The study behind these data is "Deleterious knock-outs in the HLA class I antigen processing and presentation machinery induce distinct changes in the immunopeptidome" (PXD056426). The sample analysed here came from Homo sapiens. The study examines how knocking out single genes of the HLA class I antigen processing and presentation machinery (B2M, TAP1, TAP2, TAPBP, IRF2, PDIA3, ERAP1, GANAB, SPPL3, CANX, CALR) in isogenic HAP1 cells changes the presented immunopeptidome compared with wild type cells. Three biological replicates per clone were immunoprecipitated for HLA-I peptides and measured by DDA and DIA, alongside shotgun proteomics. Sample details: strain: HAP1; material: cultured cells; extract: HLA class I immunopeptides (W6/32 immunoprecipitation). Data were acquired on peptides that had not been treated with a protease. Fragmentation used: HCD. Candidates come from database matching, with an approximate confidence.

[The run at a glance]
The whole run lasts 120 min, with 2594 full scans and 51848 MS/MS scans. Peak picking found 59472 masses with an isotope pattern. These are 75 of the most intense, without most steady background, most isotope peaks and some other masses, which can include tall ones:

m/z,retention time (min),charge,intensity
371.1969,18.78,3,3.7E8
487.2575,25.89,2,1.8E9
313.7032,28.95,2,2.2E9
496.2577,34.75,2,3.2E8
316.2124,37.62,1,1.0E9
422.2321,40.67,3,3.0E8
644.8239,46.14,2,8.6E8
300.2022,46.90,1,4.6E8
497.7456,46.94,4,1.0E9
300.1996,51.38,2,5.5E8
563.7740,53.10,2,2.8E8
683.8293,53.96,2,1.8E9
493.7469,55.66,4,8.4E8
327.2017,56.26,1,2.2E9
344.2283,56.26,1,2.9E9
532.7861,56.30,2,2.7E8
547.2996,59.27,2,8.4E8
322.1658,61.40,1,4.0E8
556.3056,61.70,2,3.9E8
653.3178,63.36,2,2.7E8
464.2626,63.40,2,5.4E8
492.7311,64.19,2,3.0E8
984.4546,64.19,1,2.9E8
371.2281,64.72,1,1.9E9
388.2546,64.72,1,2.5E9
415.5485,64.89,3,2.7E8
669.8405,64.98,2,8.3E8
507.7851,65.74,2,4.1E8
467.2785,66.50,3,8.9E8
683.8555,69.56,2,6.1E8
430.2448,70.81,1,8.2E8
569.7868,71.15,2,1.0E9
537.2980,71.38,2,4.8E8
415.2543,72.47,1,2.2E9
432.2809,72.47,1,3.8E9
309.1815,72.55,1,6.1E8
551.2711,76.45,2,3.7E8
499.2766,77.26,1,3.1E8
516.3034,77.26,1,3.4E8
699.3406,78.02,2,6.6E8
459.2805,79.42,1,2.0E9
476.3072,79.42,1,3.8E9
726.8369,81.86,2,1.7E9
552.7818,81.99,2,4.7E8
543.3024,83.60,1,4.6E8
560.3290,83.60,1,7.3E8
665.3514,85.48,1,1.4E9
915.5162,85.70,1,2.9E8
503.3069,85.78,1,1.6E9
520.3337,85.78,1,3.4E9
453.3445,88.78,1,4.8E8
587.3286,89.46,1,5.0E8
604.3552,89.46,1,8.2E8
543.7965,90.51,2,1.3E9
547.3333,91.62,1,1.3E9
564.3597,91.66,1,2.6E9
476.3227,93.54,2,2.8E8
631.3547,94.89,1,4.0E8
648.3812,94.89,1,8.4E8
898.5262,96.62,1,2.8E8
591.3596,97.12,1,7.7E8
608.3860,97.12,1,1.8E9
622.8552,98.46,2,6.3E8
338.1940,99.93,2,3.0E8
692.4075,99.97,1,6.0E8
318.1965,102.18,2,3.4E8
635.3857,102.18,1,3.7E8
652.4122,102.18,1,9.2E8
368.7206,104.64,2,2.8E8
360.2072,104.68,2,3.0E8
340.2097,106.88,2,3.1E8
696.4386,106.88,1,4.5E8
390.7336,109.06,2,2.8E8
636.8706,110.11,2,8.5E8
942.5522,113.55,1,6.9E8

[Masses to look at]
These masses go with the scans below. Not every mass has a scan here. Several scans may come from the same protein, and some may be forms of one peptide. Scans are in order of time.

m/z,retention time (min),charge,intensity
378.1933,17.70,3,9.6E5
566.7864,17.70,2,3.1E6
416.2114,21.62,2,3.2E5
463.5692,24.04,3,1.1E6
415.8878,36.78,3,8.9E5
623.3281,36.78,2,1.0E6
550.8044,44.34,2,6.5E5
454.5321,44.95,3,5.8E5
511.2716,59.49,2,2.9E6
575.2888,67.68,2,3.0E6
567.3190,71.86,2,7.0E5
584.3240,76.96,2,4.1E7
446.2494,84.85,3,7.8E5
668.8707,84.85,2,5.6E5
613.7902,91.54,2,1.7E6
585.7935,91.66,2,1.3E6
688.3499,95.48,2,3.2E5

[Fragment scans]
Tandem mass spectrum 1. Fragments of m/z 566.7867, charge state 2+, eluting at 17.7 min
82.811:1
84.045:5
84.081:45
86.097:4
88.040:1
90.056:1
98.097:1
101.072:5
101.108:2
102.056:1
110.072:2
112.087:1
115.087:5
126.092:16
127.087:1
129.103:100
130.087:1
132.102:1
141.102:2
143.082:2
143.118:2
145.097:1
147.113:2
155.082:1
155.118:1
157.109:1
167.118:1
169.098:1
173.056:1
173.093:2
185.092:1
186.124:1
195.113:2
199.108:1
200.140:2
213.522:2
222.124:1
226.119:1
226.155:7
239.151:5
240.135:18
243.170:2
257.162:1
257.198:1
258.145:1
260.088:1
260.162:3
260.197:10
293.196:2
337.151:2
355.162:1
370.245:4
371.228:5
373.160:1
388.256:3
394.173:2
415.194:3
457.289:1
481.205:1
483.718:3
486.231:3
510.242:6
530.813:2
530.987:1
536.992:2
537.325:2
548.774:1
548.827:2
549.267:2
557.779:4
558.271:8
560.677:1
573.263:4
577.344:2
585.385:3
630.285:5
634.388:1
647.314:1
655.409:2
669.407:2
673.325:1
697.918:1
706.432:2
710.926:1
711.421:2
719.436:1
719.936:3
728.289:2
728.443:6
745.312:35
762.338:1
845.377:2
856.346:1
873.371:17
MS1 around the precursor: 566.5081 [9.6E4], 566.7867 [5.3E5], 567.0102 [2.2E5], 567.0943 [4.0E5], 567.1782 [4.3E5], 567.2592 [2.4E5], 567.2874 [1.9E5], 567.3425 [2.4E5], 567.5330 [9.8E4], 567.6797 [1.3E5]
Putative peptide: REEASGDQKL
Confidence: 0.99
Peak assignments:
| m/z | ion |
|---|---|
| 132.102 | y(1) +L |
| 260.197 | y(2) +K |
| 388.256 | y(3) +Q |
| 415.194 | b(3) +REE |
| 486.231 | b(4) +A |
| 573.263 | b(5) +S |
| 630.285 | b(6) +G |
| 745.312 | b(7) +D |
| 373.160 | b(7)(2+) |
| 873.371 | b(8) +Q |
| 243.170 | y(2)-NH3 |
| 370.245 | y(3)-H2O |
| 371.228 | y(3)-NH3 |
| 728.289 | b(7)-NH3 |
| 856.346 | b(8)-NH3 |
| 845.377 | a(8) |
| 557.779 | p-H2O(2+) |
| 558.271 | p-NH3(2+) |
| 260.088 | internal SGD |
| 84.045 | imm. E-H2O |
| 84.081 | imm. K-NH3 |
| 86.097 | imm. L/I |
| 88.040 | imm. D |
| 101.072 | imm. Q |
| 101.108 | imm. K |
| 102.056 | imm. E |
| 112.087 | imm. R-NH3 |

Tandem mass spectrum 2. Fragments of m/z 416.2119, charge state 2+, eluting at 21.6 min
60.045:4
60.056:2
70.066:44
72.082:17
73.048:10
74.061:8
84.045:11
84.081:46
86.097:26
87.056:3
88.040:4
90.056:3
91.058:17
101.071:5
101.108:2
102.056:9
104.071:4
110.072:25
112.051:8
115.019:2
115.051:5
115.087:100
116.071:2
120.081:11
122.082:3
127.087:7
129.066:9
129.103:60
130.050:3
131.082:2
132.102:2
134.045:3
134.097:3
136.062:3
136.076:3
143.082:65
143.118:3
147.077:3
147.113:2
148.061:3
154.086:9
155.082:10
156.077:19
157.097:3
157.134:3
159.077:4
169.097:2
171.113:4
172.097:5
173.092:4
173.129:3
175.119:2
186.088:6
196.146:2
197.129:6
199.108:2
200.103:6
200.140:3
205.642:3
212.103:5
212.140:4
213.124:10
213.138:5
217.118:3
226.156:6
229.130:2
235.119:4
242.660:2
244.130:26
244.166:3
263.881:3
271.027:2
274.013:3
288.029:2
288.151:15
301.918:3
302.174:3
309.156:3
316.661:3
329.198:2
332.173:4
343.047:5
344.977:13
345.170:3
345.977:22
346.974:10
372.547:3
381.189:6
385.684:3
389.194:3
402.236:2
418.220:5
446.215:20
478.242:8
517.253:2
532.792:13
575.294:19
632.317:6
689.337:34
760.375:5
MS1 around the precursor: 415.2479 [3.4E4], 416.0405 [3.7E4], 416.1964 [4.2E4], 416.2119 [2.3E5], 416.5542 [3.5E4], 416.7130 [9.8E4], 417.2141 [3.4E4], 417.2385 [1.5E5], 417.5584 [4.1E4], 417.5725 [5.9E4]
Putative peptide: AAGGPPHPQ
Confidence: 0.99
Peak assignments:
| m/z | ion |
|---|---|
| 147.077 | y(1) +Q |
| 244.130 | y(2) +P |
| 381.189 | y(3) +H |
| 478.242 | y(4) +P |
| 575.294 | y(5) +P |
| 288.151 | y(5)(2+) |
| 632.317 | y(6) +G |
| 316.661 | y(6)(2+) |
| 689.337 | y(7) +G |
| 345.170 | y(7)(2+) |
| 760.375 | y(8) +A |
| 143.082 | b(2) +AA |
| 200.103 | b(3) +G |
| 129.066 | y(1)-H2O |
| 130.050 | y(1)-NH3 |
| 115.087 | a(2) |
| 186.088 | internal AGG |
| 212.103 | internal GGP |
| 309.156 | internal GGPP |
| 332.173 | internal PPH |
| 389.194 | internal GPPH |
| 70.066 | imm. P |
| 84.045 | imm. Q-NH3 |
| 101.071 | imm. Q |
| 110.072 | imm. H |

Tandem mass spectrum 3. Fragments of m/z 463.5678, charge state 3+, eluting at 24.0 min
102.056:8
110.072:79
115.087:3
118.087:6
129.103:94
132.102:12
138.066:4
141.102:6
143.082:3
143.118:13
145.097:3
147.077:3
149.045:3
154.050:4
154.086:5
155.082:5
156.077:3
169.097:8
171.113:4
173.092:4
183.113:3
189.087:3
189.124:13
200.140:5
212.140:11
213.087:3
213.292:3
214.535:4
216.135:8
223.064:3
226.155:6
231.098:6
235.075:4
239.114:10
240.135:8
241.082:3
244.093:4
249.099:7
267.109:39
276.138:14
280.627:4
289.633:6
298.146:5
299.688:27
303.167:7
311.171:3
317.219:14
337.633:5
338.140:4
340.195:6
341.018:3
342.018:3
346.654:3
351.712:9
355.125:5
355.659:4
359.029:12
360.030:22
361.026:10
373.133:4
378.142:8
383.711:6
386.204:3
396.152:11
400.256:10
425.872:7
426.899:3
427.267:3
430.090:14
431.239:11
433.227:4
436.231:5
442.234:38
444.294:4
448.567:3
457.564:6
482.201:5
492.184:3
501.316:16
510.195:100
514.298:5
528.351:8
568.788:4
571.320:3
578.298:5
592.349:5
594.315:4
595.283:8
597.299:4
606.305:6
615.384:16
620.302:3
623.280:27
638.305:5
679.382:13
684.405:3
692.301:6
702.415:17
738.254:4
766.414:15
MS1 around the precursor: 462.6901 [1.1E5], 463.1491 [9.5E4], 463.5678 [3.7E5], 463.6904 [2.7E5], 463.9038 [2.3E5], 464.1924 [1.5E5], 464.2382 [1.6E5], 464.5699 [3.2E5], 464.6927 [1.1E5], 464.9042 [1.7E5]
Putative peptide: HEENISSKM(ox)KGL
Confidence: 0.99
Peak assignments:
| m/z | ion |
|---|---|
| 132.102 | y(1) +L |
| 189.124 | y(2) +G |
| 317.219 | y(3) +K |
| 592.349 | y(5) +KM(ox) |
| 679.382 | y(6) +S |
| 340.195 | y(6)(2+) |
| 766.414 | y(7) +S |
| 383.711 | y(7)(2+) |
| 267.109 | b(2) +HE |
| 396.152 | b(3) +E |
| 510.195 | b(4) +N |
| 623.280 | b(5) +I |
| 355.659 | b(6)(2+) +S |
| 171.113 | y(2)-H2O |
| 400.256 | y(4)-CH4SO |
| 528.351 | y(5)-CH4SO |
| 615.384 | y(6)-CH4SO |
| 702.415 | y(7)-CH4SO |
| 351.712 | y(7)-CH4SO(2+) |
| 249.099 | b(2)-H2O |
| 378.142 | b(3)-H2O |
| 492.184 | b(4)-H2O |
| 692.301 | b(6)-H2O |
| 346.654 | b(6)-H2O(2+) |
| 239.114 | a(2) |
| 482.201 | a(4) |
| 595.283 | a(5) |
| 442.234 | p-CH4SO(3+) |
| 457.564 | p-H2O(3+) |
| 216.135 | internal SK |
| 244.093 | internal EN |
| 276.138 | internal KM(ox) |
| 303.167 | internal SSK |
| 102.056 | imm. E |
| 110.072 | imm. H |

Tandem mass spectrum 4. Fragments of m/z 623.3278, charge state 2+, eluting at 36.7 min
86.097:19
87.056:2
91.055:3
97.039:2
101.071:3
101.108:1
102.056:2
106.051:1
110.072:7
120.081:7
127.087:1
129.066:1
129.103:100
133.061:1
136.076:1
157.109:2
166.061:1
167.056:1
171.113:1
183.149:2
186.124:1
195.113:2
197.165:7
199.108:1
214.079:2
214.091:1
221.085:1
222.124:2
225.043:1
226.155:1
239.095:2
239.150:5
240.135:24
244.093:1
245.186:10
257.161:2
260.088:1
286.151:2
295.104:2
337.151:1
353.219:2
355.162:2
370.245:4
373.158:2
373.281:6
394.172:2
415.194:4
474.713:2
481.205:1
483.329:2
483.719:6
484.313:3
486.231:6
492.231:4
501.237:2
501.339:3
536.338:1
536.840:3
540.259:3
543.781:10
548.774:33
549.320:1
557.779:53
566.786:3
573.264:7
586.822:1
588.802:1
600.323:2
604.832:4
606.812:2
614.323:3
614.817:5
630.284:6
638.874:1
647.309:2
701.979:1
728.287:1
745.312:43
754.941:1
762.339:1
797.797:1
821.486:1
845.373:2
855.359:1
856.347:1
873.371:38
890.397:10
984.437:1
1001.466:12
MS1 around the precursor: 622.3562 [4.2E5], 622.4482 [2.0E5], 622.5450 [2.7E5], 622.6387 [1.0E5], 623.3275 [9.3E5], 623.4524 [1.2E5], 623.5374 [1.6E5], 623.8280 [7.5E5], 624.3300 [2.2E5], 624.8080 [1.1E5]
Relative to scan 1, the neutral mass is about 113.08 Da heavier. Shared peaks include scan 1's b(3), b(4), b(5), b(6), b(7), b(7)(2+) and b(8). Shifted by that mass: that scan's y(1) to 245.186 (y(2) here), y(2) to 373.281 (y(3) here), y(3) to 501.339 (y(4) here).
Putative peptide: REEASGDQKLL
Confidence: 0.99
Peak assignments:
| m/z | ion |
|---|---|
| 245.186 | y(2) +LL |
| 373.281 | y(3) +K |
| 501.339 | y(4) +Q |
| 286.151 | b(2) +RE |
| 415.194 | b(3) +E |
| 486.231 | b(4) +A |
| 573.264 | b(5) +S |
| 630.284 | b(6) +G |
| 745.312 | b(7) +D |
| 373.158 | b(7)(2+) |
| 873.371 | b(8) +Q |
| 1001.466 | b(9) +K |
| 501.237 | b(9)(2+) |
| 557.779 | b(10)(2+) +L |
| 483.329 | y(4)-H2O |
| 484.313 | y(4)-NH3 |
| 728.287 | b(7)-NH3 |
| 855.359 | b(8)-H2O |
| 856.347 | b(8)-NH3 |
| 984.437 | b(9)-NH3 |
| 492.231 | b(9)-H2O(2+) |
| 548.774 | b(10)-H2O(2+) |
| 845.373 | a(8) |
| 614.323 | p-H2O(2+) |
| 614.817 | p-NH3(2+) |
| 244.093 | internal DQ |
| 257.161 | internal QK |
| 260.088 | internal SGD |
| 370.245 | internal QKL |
| 86.097 | imm. L/I |
| 101.071 | imm. Q |
| 101.108 | imm. K |
| 102.056 | imm. E |

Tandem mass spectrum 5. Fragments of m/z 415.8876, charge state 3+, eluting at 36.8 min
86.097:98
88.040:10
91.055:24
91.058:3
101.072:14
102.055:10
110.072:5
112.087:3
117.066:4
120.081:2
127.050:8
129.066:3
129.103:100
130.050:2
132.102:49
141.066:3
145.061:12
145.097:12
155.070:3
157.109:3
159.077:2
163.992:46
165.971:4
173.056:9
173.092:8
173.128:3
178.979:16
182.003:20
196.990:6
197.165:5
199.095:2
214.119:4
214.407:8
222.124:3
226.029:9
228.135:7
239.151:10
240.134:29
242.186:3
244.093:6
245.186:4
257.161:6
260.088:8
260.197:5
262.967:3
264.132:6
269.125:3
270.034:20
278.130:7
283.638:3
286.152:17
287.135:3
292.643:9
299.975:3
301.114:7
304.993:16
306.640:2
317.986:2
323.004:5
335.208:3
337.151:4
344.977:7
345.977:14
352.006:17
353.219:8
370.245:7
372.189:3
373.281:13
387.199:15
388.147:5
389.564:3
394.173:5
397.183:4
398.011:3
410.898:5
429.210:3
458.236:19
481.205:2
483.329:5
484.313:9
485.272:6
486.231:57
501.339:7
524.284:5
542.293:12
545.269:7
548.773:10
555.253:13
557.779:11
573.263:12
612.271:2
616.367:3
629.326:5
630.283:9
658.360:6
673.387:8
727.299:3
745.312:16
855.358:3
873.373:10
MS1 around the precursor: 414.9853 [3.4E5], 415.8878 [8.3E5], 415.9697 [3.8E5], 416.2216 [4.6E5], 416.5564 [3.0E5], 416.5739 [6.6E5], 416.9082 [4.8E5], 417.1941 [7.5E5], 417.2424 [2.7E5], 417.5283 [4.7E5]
The same neutral mass as scan 4, in a different charge state and at about the same time. Shared peaks include scan 4's b(5), b(6), b(7), b(8), b(10)(2+), y(2), y(3) and y(4).
Putative peptide: REEASGDQKLL
Confidence: 0.99
Peak assignments:
| m/z | ion |
|---|---|
| 132.102 | y(1) +L |
| 245.186 | y(2) +L |
| 373.281 | y(3) +K |
| 501.339 | y(4) +Q |
| 616.367 | y(5) +D |
| 673.387 | y(6) +G |
| 286.152 | b(2) +RE |
| 486.231 | b(4) +EA |
| 573.263 | b(5) +S |
| 287.135 | b(5)(2+) |
| 630.283 | b(6) +G |
| 745.312 | b(7) +D |
| 873.373 | b(8) +Q |
| 557.779 | b(10)(2+) +KL |
| 483.329 | y(4)-H2O |
| 484.313 | y(4)-NH3 |
| 269.125 | b(2)-NH3 |
| 397.183 | b(3)-H2O |
| 199.095 | b(3)-H2O(2+) |
| 555.253 | b(5)-H2O |
| 278.130 | b(5)-H2O(2+) |
| 612.271 | b(6)-H2O |
| 306.640 | b(6)-H2O(2+) |
| 727.299 | b(7)-H2O |
| 855.358 | b(8)-H2O |
| 548.773 | b(10)-H2O(2+) |
| 387.199 | a(3) |
| 458.236 | a(4) |
| 545.269 | a(5) |
| 260.088 | internal SGD |
| 301.114 | internal GDQ |
| 370.245 | internal QKL |
| 372.189 | internal DQK |
| 388.147 | internal SGDQ |
| 429.210 | internal GDQK |
| 485.272 | internal DQKL |
| 86.097 | imm. L/I |
| 88.040 | imm. D |
| 101.072 | imm. Q |
| 102.055 | imm. E |
| 112.087 | imm. R-NH3 |

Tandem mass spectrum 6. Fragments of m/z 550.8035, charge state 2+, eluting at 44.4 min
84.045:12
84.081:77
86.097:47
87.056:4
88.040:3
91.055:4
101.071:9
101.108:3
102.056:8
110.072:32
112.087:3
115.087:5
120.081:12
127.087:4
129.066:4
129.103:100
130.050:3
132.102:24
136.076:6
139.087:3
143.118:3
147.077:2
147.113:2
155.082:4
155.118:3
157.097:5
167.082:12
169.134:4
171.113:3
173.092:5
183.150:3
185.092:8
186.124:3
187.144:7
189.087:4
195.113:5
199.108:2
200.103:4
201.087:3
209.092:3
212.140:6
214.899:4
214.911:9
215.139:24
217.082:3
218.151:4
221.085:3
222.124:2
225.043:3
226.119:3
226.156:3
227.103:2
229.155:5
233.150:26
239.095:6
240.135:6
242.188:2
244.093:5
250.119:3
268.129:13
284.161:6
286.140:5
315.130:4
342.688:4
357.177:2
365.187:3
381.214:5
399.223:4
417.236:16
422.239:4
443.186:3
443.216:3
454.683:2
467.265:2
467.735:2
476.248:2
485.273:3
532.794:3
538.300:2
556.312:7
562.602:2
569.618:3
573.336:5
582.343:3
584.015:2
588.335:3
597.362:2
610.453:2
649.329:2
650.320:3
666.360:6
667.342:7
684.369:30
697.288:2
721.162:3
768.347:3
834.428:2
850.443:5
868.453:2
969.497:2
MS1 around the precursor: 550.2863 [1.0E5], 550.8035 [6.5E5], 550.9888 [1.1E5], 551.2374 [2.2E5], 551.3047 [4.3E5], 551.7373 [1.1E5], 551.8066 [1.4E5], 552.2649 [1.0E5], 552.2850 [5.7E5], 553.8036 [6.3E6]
Putative peptide: KLNEAQPSTI
Confidence: 0.99
Peak assignments:
| m/z | ion |
|---|---|
| 132.102 | y(1) +I |
| 233.150 | y(2) +T |
| 417.236 | y(4) +PS |
| 242.188 | b(2) +KL |
| 485.273 | b(4) +NE |
| 556.312 | b(5) +A |
| 684.369 | b(6) +Q |
| 342.688 | b(6)(2+) |
| 868.453 | b(8) +PS |
| 969.497 | b(9) +T |
| 215.139 | y(2)-H2O |
| 399.223 | y(4)-H2O |
| 467.265 | b(4)-H2O |
| 538.300 | b(5)-H2O |
| 666.360 | b(6)-H2O |
| 667.342 | b(6)-NH3 |
| 850.443 | b(8)-H2O |
| 476.248 | b(9)-H2O(2+) |
| 101.108 | a(1) |
| 268.129 | internal PST-H2O |
| 286.140 | internal PST |
| 315.130 | internal NEA |
| 357.177 | internal LNE |
| 443.186 | internal NEAQ |
| 84.045 | imm. E-H2O |
| 84.081 | imm. K-NH3 |
| 86.097 | imm. L/I |
| 87.056 | imm. N |
| 101.071 | imm. Q |
| 102.056 | imm. E |

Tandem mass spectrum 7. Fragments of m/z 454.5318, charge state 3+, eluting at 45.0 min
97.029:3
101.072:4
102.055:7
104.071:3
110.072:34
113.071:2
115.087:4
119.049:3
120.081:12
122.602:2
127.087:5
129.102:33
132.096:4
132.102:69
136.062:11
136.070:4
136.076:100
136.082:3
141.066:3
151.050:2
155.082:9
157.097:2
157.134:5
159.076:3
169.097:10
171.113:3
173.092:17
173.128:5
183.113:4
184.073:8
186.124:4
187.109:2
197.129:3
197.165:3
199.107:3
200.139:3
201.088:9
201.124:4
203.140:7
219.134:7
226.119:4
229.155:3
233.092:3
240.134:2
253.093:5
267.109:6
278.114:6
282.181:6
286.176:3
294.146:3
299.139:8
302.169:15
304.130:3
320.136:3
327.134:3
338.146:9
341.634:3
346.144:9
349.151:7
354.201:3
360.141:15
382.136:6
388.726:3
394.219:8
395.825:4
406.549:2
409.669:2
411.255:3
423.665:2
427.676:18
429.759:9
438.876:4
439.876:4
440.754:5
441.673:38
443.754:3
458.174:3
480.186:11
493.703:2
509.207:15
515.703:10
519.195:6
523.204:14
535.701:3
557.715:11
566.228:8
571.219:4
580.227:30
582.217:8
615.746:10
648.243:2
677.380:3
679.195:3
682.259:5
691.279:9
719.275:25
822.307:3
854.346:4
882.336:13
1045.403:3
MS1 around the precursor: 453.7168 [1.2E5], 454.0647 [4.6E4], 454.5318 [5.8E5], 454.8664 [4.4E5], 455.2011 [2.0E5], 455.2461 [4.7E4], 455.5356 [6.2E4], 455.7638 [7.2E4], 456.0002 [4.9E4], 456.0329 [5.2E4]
Putative peptide: AEHDEHYYNAI
Confidence: 0.99
Peak assignments:
| m/z | ion |
|---|---|
| 132.102 | y(1) +I |
| 203.140 | y(2) +A |
| 201.088 | b(2) +AE |
| 338.146 | b(3) +H |
| 582.217 | b(5) +DE |
| 719.275 | b(6) +H |
| 360.141 | b(6)(2+) |
| 882.336 | b(7) +Y |
| 441.673 | b(7)(2+) |
| 1045.403 | b(8) +Y |
| 523.204 | b(8)(2+) |
| 580.227 | b(9)(2+) +N |
| 615.746 | b(10)(2+) +A |
| 320.136 | b(3)-H2O |
| 571.219 | b(9)-H2O(2+) |
| 173.092 | a(2) |
| 691.279 | a(6) |
| 854.346 | a(7) |
| 253.093 | internal HD |
| 267.109 | internal EH |
| 278.114 | internal YN |
| 299.139 | internal YY-CO |
| 327.134 | internal YY |
| 349.151 | internal YNA |
| 382.136 | internal EHD |
| 519.195 | internal HDEH |
| 102.055 | imm. E |
| 110.072 | imm. H |
| 136.076 | imm. Y |

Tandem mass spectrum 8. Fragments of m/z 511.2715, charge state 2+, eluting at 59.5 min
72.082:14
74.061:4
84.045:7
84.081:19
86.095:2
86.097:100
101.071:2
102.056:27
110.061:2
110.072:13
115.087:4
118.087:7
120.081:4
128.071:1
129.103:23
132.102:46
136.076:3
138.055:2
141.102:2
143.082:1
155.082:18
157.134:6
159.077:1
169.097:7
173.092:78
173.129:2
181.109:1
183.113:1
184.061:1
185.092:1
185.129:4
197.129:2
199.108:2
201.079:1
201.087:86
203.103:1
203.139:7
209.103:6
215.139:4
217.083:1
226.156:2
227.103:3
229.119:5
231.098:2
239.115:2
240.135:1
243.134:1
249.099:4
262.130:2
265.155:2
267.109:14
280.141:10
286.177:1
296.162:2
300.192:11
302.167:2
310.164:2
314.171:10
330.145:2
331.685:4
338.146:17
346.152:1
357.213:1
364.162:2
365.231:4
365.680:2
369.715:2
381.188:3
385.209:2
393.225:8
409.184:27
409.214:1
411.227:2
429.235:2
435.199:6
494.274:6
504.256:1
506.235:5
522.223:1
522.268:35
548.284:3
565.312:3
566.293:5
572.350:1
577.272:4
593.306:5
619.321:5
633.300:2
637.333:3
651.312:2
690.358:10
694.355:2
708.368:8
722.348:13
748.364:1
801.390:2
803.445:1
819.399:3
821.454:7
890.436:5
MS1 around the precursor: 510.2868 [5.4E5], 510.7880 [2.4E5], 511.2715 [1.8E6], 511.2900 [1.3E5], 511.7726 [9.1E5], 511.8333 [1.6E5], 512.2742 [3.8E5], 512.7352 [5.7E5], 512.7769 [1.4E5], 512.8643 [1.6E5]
Putative peptide: AELAAHEPAI
Confidence: 0.99
Peak assignments:
| m/z | ion |
|---|---|
| 132.102 | y(1) +I |
| 203.139 | y(2) +A |
| 300.192 | y(3) +P |
| 429.235 | y(4) +E |
| 566.293 | y(5) +H |
| 637.333 | y(6) +A |
| 708.368 | y(7) +A |
| 821.454 | y(8) +L |
| 411.227 | y(8)(2+) |
| 201.087 | b(2) +AE |
| 314.171 | b(3) +L |
| 385.209 | b(4) +A |
| 593.306 | b(6) +AH |
| 722.348 | b(7) +E |
| 819.399 | b(8) +P |
| 890.436 | b(9) +A |
| 185.129 | y(2)-H2O |
| 548.284 | y(5)-H2O |
| 619.321 | y(6)-H2O |
| 310.164 | y(6)-H2O(2+) |
| 690.358 | y(7)-H2O |
| 803.445 | y(8)-H2O |
| 296.162 | b(3)-H2O |
| 801.390 | b(8)-H2O |
| 173.092 | a(2) |
| 286.177 | a(3) |
| 357.213 | a(4) |
| 565.312 | a(6) |
| 694.355 | a(7) |
| 115.087 | internal AA-CO |
| 141.102 | internal PA-CO |
| 143.082 | internal AA |
| 169.097 | internal PA |
| 181.109 | internal AH-CO |
| 199.108 | internal EP-CO |
| 209.103 | internal AH |
| 215.139 | internal EL-CO |
| 227.103 | internal EP |
| 239.115 | internal HE-CO |
| 243.134 | internal EL |
| 249.099 | internal HE-H2O |
| 267.109 | internal HE |
| 280.141 | internal AAH |
| 338.146 | internal AHE |
| 346.152 | internal HEP-H2O |
| 364.162 | internal HEP |
| 393.225 | internal LAAH |
| 409.184 | internal AAHE |
| 435.199 | internal AHEP |
| 84.045 | imm. E-H2O |
| 86.097 | imm. L/I |
| 102.056 | imm. E |
| 110.072 | imm. H |

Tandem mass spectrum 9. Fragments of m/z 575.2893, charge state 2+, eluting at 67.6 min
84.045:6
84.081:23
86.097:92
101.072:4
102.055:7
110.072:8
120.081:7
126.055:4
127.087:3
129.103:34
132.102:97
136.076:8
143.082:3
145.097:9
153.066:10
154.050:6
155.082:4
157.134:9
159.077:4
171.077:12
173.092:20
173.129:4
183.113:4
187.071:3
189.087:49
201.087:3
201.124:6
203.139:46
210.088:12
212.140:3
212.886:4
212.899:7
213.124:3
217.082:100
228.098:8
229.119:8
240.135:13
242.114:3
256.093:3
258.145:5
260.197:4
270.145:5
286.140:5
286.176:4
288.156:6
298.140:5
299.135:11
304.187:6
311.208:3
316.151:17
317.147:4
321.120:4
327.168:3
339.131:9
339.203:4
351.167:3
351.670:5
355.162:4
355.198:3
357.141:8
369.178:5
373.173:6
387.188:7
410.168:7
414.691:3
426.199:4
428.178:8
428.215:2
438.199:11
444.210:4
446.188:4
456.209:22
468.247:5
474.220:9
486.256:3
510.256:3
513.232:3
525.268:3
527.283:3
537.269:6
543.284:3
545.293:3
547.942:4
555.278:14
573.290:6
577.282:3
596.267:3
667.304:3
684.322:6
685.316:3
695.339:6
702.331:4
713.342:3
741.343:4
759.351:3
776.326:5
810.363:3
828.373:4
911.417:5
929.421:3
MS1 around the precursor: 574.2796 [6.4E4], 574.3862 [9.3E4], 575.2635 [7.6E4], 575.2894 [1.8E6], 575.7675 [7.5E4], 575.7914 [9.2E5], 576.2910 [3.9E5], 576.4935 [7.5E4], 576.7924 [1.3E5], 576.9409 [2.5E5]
Putative peptide: SEVGTVEGSTAL
Confidence: 0.99
Peak assignments:
| m/z | ion |
|---|---|
| 132.102 | y(1) +L |
| 203.139 | y(2) +A |
| 304.187 | y(3) +T |
| 577.282 | y(6) +EGS |
| 217.082 | b(2) +SE |
| 316.151 | b(3) +V |
| 373.173 | b(4) +G |
| 474.220 | b(5) +T |
| 573.290 | b(6) +V |
| 702.331 | b(7) +E |
| 759.351 | b(8) +G |
| 286.176 | y(3)-H2O |
| 298.140 | b(3)-H2O |
| 355.162 | b(4)-H2O |
| 456.209 | b(5)-H2O |
| 555.278 | b(6)-H2O |
| 684.322 | b(7)-H2O |
| 741.343 | b(8)-H2O |
| 828.373 | b(9)-H2O |
| 929.421 | b(10)-H2O |
| 189.087 | a(2) |
| 288.156 | a(3) |
| 545.293 | a(6) |
| 145.097 | internal TA-CO |
| 155.082 | internal TA-H2O |
| 159.077 | internal GT |
| 173.092 | internal TA |
| 173.129 | internal TV-CO |
| 183.113 | internal TV-H2O |
| 187.071 | internal EG |
| 201.124 | internal TV |
| 229.119 | internal EV |
| 240.135 | internal VGT-H2O |
| 258.145 | internal VGT |
| 286.140 | internal EVG |
| 317.147 | internal GSTA |
| 387.188 | internal EVGT |
| 84.045 | imm. E-H2O |
| 86.097 | imm. L/I |
| 102.055 | imm. E |

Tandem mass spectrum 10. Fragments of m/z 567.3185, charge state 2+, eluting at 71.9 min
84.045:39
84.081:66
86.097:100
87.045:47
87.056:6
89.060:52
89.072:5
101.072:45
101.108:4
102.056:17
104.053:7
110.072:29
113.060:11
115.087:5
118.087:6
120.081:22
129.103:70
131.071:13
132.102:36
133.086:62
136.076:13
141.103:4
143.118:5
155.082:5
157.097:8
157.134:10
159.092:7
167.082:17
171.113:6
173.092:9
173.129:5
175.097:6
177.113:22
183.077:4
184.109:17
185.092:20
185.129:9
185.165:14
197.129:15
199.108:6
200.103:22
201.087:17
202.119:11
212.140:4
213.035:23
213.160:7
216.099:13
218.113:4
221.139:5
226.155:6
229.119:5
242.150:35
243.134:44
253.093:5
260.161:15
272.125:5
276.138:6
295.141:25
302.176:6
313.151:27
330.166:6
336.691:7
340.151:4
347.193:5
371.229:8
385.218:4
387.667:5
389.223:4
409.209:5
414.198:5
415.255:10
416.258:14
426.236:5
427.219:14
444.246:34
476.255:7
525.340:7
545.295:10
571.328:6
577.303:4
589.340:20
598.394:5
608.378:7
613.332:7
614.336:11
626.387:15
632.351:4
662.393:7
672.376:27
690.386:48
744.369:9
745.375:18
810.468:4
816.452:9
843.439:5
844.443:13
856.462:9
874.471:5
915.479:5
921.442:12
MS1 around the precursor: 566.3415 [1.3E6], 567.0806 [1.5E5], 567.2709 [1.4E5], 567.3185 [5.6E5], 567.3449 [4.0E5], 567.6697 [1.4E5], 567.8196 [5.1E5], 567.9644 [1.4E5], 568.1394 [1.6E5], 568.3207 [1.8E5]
Putative peptide: KM(ox)LSITPSQL
Confidence: 0.99
Peak assignments:
| m/z | ion |
|---|---|
| 132.102 | y(1) +L |
| 260.161 | y(2) +Q |
| 347.193 | y(3) +S |
| 444.246 | y(4) +P |
| 545.295 | y(5) +T |
| 276.138 | b(2) +KM(ox) |
| 389.223 | b(3) +L |
| 476.255 | b(4) +S |
| 589.340 | b(5) +I |
| 690.386 | b(6) +T |
| 874.471 | b(8) +PS |
| 242.150 | y(2)-H2O |
| 243.134 | y(2)-NH3 |
| 330.166 | y(3)-NH3 |
| 426.236 | y(4)-H2O |
| 427.219 | y(4)-NH3 |
| 212.140 | b(2)-CH4SO |
| 525.340 | b(5)-CH4SO |
| 571.328 | b(5)-H2O |
| 626.387 | b(6)-CH4SO |
| 672.376 | b(6)-H2O |
| 336.691 | b(6)-H2O(2+) |
| 385.218 | b(7)-H2O(2+) |
| 856.462 | b(8)-H2O |
| 101.108 | a(1) |
| 662.393 | a(6) |
| 295.141 | internal PSQ-H2O |
| 313.151 | internal PSQ |
| 414.198 | internal TPSQ |
| 415.255 | internal LSIT |
| 84.045 | imm. Q-NH3 |
| 84.081 | imm. K-NH3 |
| 86.097 | imm. L/I |
| 101.072 | imm. Q |
| 104.053 | imm. M |

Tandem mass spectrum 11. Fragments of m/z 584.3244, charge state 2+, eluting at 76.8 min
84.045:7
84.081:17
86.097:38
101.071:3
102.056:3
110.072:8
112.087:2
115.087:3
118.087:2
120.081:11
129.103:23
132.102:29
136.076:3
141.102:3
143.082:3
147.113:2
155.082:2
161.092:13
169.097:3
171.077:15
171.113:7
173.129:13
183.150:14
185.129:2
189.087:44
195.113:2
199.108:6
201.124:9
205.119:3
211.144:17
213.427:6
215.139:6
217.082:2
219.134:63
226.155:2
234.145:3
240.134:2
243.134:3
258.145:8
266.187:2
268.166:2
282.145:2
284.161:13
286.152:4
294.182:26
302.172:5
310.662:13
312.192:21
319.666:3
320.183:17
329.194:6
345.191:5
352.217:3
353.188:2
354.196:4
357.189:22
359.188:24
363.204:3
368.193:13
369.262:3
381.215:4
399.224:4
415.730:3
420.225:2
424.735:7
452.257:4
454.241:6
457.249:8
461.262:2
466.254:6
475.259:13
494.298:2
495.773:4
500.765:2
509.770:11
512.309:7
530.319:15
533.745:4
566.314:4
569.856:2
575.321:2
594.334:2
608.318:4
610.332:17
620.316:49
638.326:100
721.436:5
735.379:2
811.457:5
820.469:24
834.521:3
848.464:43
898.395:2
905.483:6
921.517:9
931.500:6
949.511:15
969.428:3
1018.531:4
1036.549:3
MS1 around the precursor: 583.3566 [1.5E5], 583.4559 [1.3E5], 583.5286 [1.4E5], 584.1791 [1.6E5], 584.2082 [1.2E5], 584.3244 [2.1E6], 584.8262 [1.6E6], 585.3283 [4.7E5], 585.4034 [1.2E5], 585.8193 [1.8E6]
Putative peptide: REAPPSPLTSL
Confidence: 0.99
Peak assignments:
| m/z | ion |
|---|---|
| 132.102 | y(1) +L |
| 219.134 | y(2) +S |
| 320.183 | y(3) +T |
| 530.319 | y(5) +PL |
| 811.457 | y(8) +PPS |
| 286.152 | b(2) +RE |
| 357.189 | b(3) +A |
| 454.241 | b(4) +P |
| 638.326 | b(6) +PS |
| 319.666 | b(6)(2+) |
| 735.379 | b(7) +P |
| 368.193 | b(7)(2+) |
| 848.464 | b(8) +L |
| 424.735 | b(8)(2+) |
| 949.511 | b(9) +T |
| 475.259 | b(9)(2+) |
| 1036.549 | b(10) +S |
| 201.124 | y(2)-H2O |
| 302.172 | y(3)-H2O |
| 512.309 | y(5)-H2O |
| 620.316 | b(6)-H2O |
| 310.662 | b(6)-H2O(2+) |
| 359.188 | b(7)-H2O(2+) |
| 415.730 | b(8)-H2O(2+) |
| 931.500 | b(9)-H2O |
| 466.254 | b(9)-H2O(2+) |
| 1018.531 | b(10)-H2O |
| 509.770 | b(10)-H2O(2+) |
| 329.194 | a(3) |
| 610.332 | a(6) |
| 820.469 | a(8) |
| 921.517 | a(9) |
| 575.321 | p-H2O(2+) |
| 141.102 | internal AP-CO |
| 161.092 | internal TS-CO |
| 169.097 | internal AP |
| 171.077 | internal TS-H2O |
| 183.150 | internal PL-CO |
| 189.087 | internal TS |
| 195.113 | internal PP |
| 211.144 | internal PL |
| 215.139 | internal LT |
| 282.145 | internal PPS |
| 294.182 | internal PLT-H2O |
| 312.192 | internal PLT |
| 399.224 | internal SPLT |
| 84.045 | imm. E-H2O |
| 86.097 | imm. L/I |
| 102.056 | imm. E |
| 112.087 | imm. R-NH3 |

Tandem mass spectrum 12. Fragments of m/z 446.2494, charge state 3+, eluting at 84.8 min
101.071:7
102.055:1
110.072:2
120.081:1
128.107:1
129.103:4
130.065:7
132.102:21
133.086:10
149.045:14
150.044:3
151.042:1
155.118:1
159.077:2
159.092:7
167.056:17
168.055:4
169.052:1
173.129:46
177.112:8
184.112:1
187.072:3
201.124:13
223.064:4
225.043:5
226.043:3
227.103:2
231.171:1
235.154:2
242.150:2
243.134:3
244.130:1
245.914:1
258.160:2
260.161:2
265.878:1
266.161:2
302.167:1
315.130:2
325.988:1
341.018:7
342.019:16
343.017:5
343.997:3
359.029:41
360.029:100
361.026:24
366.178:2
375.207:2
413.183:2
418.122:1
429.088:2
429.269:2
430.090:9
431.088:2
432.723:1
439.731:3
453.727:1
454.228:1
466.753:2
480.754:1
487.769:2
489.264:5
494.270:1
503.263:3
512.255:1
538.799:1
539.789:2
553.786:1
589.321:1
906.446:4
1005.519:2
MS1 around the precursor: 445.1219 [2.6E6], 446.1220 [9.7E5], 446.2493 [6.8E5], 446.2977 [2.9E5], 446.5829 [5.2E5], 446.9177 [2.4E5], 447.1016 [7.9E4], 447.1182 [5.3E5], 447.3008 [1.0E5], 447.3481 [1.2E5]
Putative peptide: TVLDHKPEWVL
Confidence: 0.85
Peak assignments:
| m/z | ion |
|---|---|
| 132.102 | y(1) +L |
| 231.171 | y(2) +V |
| 201.124 | b(2) +TV |
| 553.786 | b(9)(2+) |
| 1005.519 | y(8)-H2O |
| 503.263 | y(8)-H2O(2+) |
| 173.129 | a(2) |
| 366.178 | internal LDH |
| 413.183 | internal PEW |
| 494.270 | internal LDHK |
| 102.055 | imm. E |
| 110.072 | imm. H |
| 159.092 | imm. W |

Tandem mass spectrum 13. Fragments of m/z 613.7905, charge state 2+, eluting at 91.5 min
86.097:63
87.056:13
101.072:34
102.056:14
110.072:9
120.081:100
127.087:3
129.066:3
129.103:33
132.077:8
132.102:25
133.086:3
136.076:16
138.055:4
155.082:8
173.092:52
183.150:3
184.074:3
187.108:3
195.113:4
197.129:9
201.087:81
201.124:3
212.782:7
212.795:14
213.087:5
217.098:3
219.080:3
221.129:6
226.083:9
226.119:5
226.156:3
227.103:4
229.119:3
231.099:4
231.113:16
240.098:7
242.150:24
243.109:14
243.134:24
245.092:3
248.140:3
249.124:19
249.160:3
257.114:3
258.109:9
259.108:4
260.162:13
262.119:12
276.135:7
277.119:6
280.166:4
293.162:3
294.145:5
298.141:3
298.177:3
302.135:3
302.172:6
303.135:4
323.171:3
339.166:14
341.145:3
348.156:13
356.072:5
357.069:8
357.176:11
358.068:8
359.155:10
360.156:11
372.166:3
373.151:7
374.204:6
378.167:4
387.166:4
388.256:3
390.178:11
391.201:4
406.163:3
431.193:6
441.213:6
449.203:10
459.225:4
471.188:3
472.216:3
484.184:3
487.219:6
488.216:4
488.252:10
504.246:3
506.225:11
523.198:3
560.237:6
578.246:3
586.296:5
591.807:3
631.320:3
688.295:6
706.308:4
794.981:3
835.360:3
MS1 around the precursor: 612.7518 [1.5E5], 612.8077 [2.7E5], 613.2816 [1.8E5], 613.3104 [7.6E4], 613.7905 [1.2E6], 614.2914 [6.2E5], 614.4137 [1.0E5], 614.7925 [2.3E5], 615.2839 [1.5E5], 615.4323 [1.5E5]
Putative peptide: AEFTEQFNQL
Confidence: 0.99
Peak assignments:
| m/z | ion |
|---|---|
| 132.102 | y(1) +L |
| 260.162 | y(2) +Q |
| 374.204 | y(3) +N |
| 201.087 | b(2) +AE |
| 348.156 | b(3) +F |
| 449.203 | b(4) +T |
| 578.246 | b(5) +E |
| 706.308 | b(6) +Q |
| 242.150 | y(2)-H2O |
| 243.134 | y(2)-NH3 |
| 357.176 | y(3)-NH3 |
| 504.246 | y(4)-NH3 |
| 431.193 | b(4)-H2O |
| 560.237 | b(5)-H2O |
| 688.295 | b(6)-H2O |
| 835.360 | b(7)-H2O |
| 173.092 | a(2) |
| 213.087 | internal TE-H2O |
| 221.129 | internal FT-CO |
| 231.099 | internal TE |
| 231.113 | internal FT-H2O |
| 240.098 | internal EQ-H2O |
| 243.109 | internal NQ |
| 248.140 | internal QF-CO |
| 249.124 | internal FT |
| 258.109 | internal EQ |
| 259.108 | internal EF-H2O |
| 262.119 | internal FN |
| 276.135 | internal QF |
| 277.119 | internal EF |
| 341.145 | internal TEQ-H2O |
| 359.155 | internal TEQ |
| 360.156 | internal EFT-H2O |
| 378.167 | internal EFT |
| 390.178 | internal QFN |
| 506.225 | internal FTEQ |
| 86.097 | imm. L/I |
| 87.056 | imm. N |
| 101.072 | imm. Q |
| 102.056 | imm. E |
| 120.081 | imm. F |

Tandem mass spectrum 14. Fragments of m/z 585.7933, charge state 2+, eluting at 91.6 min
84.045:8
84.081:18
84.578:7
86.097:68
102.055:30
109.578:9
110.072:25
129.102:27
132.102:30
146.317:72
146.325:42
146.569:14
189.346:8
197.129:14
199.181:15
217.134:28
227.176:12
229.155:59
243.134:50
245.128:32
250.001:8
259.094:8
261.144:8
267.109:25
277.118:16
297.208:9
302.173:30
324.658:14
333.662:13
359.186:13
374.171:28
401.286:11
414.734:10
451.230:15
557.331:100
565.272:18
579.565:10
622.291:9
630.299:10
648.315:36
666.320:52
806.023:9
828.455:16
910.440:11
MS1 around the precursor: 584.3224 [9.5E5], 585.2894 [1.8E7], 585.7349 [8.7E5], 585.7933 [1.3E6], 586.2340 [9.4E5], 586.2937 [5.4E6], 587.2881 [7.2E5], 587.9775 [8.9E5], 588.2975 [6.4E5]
Putative peptide: HEALNTPFEL
Confidence: 0.99
Peak assignments:
| m/z | ion |
|---|---|
| 132.102 | y(1) +L |
| 261.144 | y(2) +E |
| 267.109 | b(2) +HE |
| 451.230 | b(4) +AL |
| 565.272 | b(5) +N |
| 666.320 | b(6) +T |
| 333.662 | b(6)(2+) |
| 910.440 | b(8) +PF |
| 243.134 | y(2)-H2O |
| 648.315 | b(6)-H2O |
| 324.658 | b(6)-H2O(2+) |
| 374.171 | internal PFE |
| 84.045 | imm. E-H2O |
| 86.097 | imm. L/I |
| 102.055 | imm. E |
| 110.072 | imm. H |

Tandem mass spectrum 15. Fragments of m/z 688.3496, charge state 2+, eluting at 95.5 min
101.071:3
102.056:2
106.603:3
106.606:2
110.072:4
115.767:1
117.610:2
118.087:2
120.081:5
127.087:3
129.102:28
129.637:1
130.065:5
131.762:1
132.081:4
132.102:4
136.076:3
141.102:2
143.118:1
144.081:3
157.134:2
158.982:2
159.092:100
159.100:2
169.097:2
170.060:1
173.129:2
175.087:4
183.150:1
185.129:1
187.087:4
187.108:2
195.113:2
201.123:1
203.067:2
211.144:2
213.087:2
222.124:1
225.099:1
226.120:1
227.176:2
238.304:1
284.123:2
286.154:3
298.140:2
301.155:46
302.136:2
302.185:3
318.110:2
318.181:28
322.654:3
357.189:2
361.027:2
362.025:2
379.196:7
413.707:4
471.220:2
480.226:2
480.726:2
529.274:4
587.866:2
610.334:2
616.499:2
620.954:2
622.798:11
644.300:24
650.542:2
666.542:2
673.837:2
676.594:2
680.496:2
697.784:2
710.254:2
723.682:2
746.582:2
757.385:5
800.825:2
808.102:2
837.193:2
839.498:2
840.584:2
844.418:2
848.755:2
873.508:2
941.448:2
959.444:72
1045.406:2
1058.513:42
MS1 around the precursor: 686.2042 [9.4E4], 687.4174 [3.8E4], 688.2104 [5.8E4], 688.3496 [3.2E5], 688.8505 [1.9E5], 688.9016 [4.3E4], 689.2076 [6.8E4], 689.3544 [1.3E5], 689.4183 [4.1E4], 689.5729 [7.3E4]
Putative peptide: REATADISDVWL
Confidence: 0.99
Peak assignments:
| m/z | ion |
|---|---|
| 132.102 | y(1) +L |
| 318.181 | y(2) +W |
| 286.154 | b(2) +RE |
| 357.189 | b(3) +A |
| 529.274 | b(5) +TA |
| 644.300 | b(6) +D |
| 322.654 | b(6)(2+) |
| 757.385 | b(7) +I |
| 379.196 | b(7)(2+) |
| 844.418 | b(8) +S |
| 959.444 | b(9) +D |
| 480.226 | b(9)(2+) |
| 1058.513 | b(10) +V |
| 622.798 | b(11)(2+) +W |
| 413.707 | b(8)-H2O(2+) |
| 471.220 | b(9)-H2O(2+) |
| 173.129 | internal IS-CO |
| 201.123 | internal IS |
| 203.067 | internal SD |
| 284.123 | internal EAT-H2O |
| 302.136 | internal EAT |
| 102.056 | imm. E |
| 159.092 | imm. W |
| 480.726 | b(9)(2+) isotope |

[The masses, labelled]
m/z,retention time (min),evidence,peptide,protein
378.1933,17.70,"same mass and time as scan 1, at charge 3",REEASGDQKL,REST
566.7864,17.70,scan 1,REEASGDQKL,REST
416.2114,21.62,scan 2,AAGGPPHPQ,SYN1
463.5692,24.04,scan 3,HEENISSKM(ox)KGL,SPTAN1
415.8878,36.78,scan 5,REEASGDQKLL,REST
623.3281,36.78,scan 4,REEASGDQKLL,REST
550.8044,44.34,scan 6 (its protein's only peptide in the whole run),KLNEAQPSTI,EIF6 (rests on one peptide)
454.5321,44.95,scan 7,AEHDEHYYNAI,CTR9
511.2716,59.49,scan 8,AELAAHEPAI,SPTAN1
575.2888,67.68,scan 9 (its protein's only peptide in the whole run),SEVGTVEGSTAL,TTF1 (rests on one peptide)
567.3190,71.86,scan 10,KM(ox)LSITPSQL,NYNRIN
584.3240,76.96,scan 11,REAPPSPLTSL,EMILIN3
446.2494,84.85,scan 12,TVLDHKPEWVL,DHX15
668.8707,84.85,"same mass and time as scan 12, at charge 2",TVLDHKPEWVL,DHX15
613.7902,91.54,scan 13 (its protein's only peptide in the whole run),AEFTEQFNQL,CDK18 (rests on one peptide)
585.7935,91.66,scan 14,HEALNTPFEL,NYNRIN
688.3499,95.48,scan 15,REATADISDVWL,CTR9

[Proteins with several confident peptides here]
- Scans 1, 4 and 5: 2 peptides of RE1-silencing transcription factor (REST, Q13127). These scans cover residues 873-883 of its 1097 residues.
- Scans 3 and 8: 2 peptides of Spectrin alpha chain, non-erythrocytic 1 (SPTAN1, Q13813). These scans cover residues 1811-1820 and 1943-1954 of its 2472 residues.
- Scans 7 and 15: 2 peptides of RNA polymerase-associated protein CTR9 homolog (CTR9, Q6PD62). These scans cover residues 485-495 and 674-685 of its 1173 residues.
- Scans 10 and 14: 2 peptides of Protein NYNRIN (NYNRIN, Q9P2P1). These scans cover residues 772-781 and 860-869 of its 1898 residues.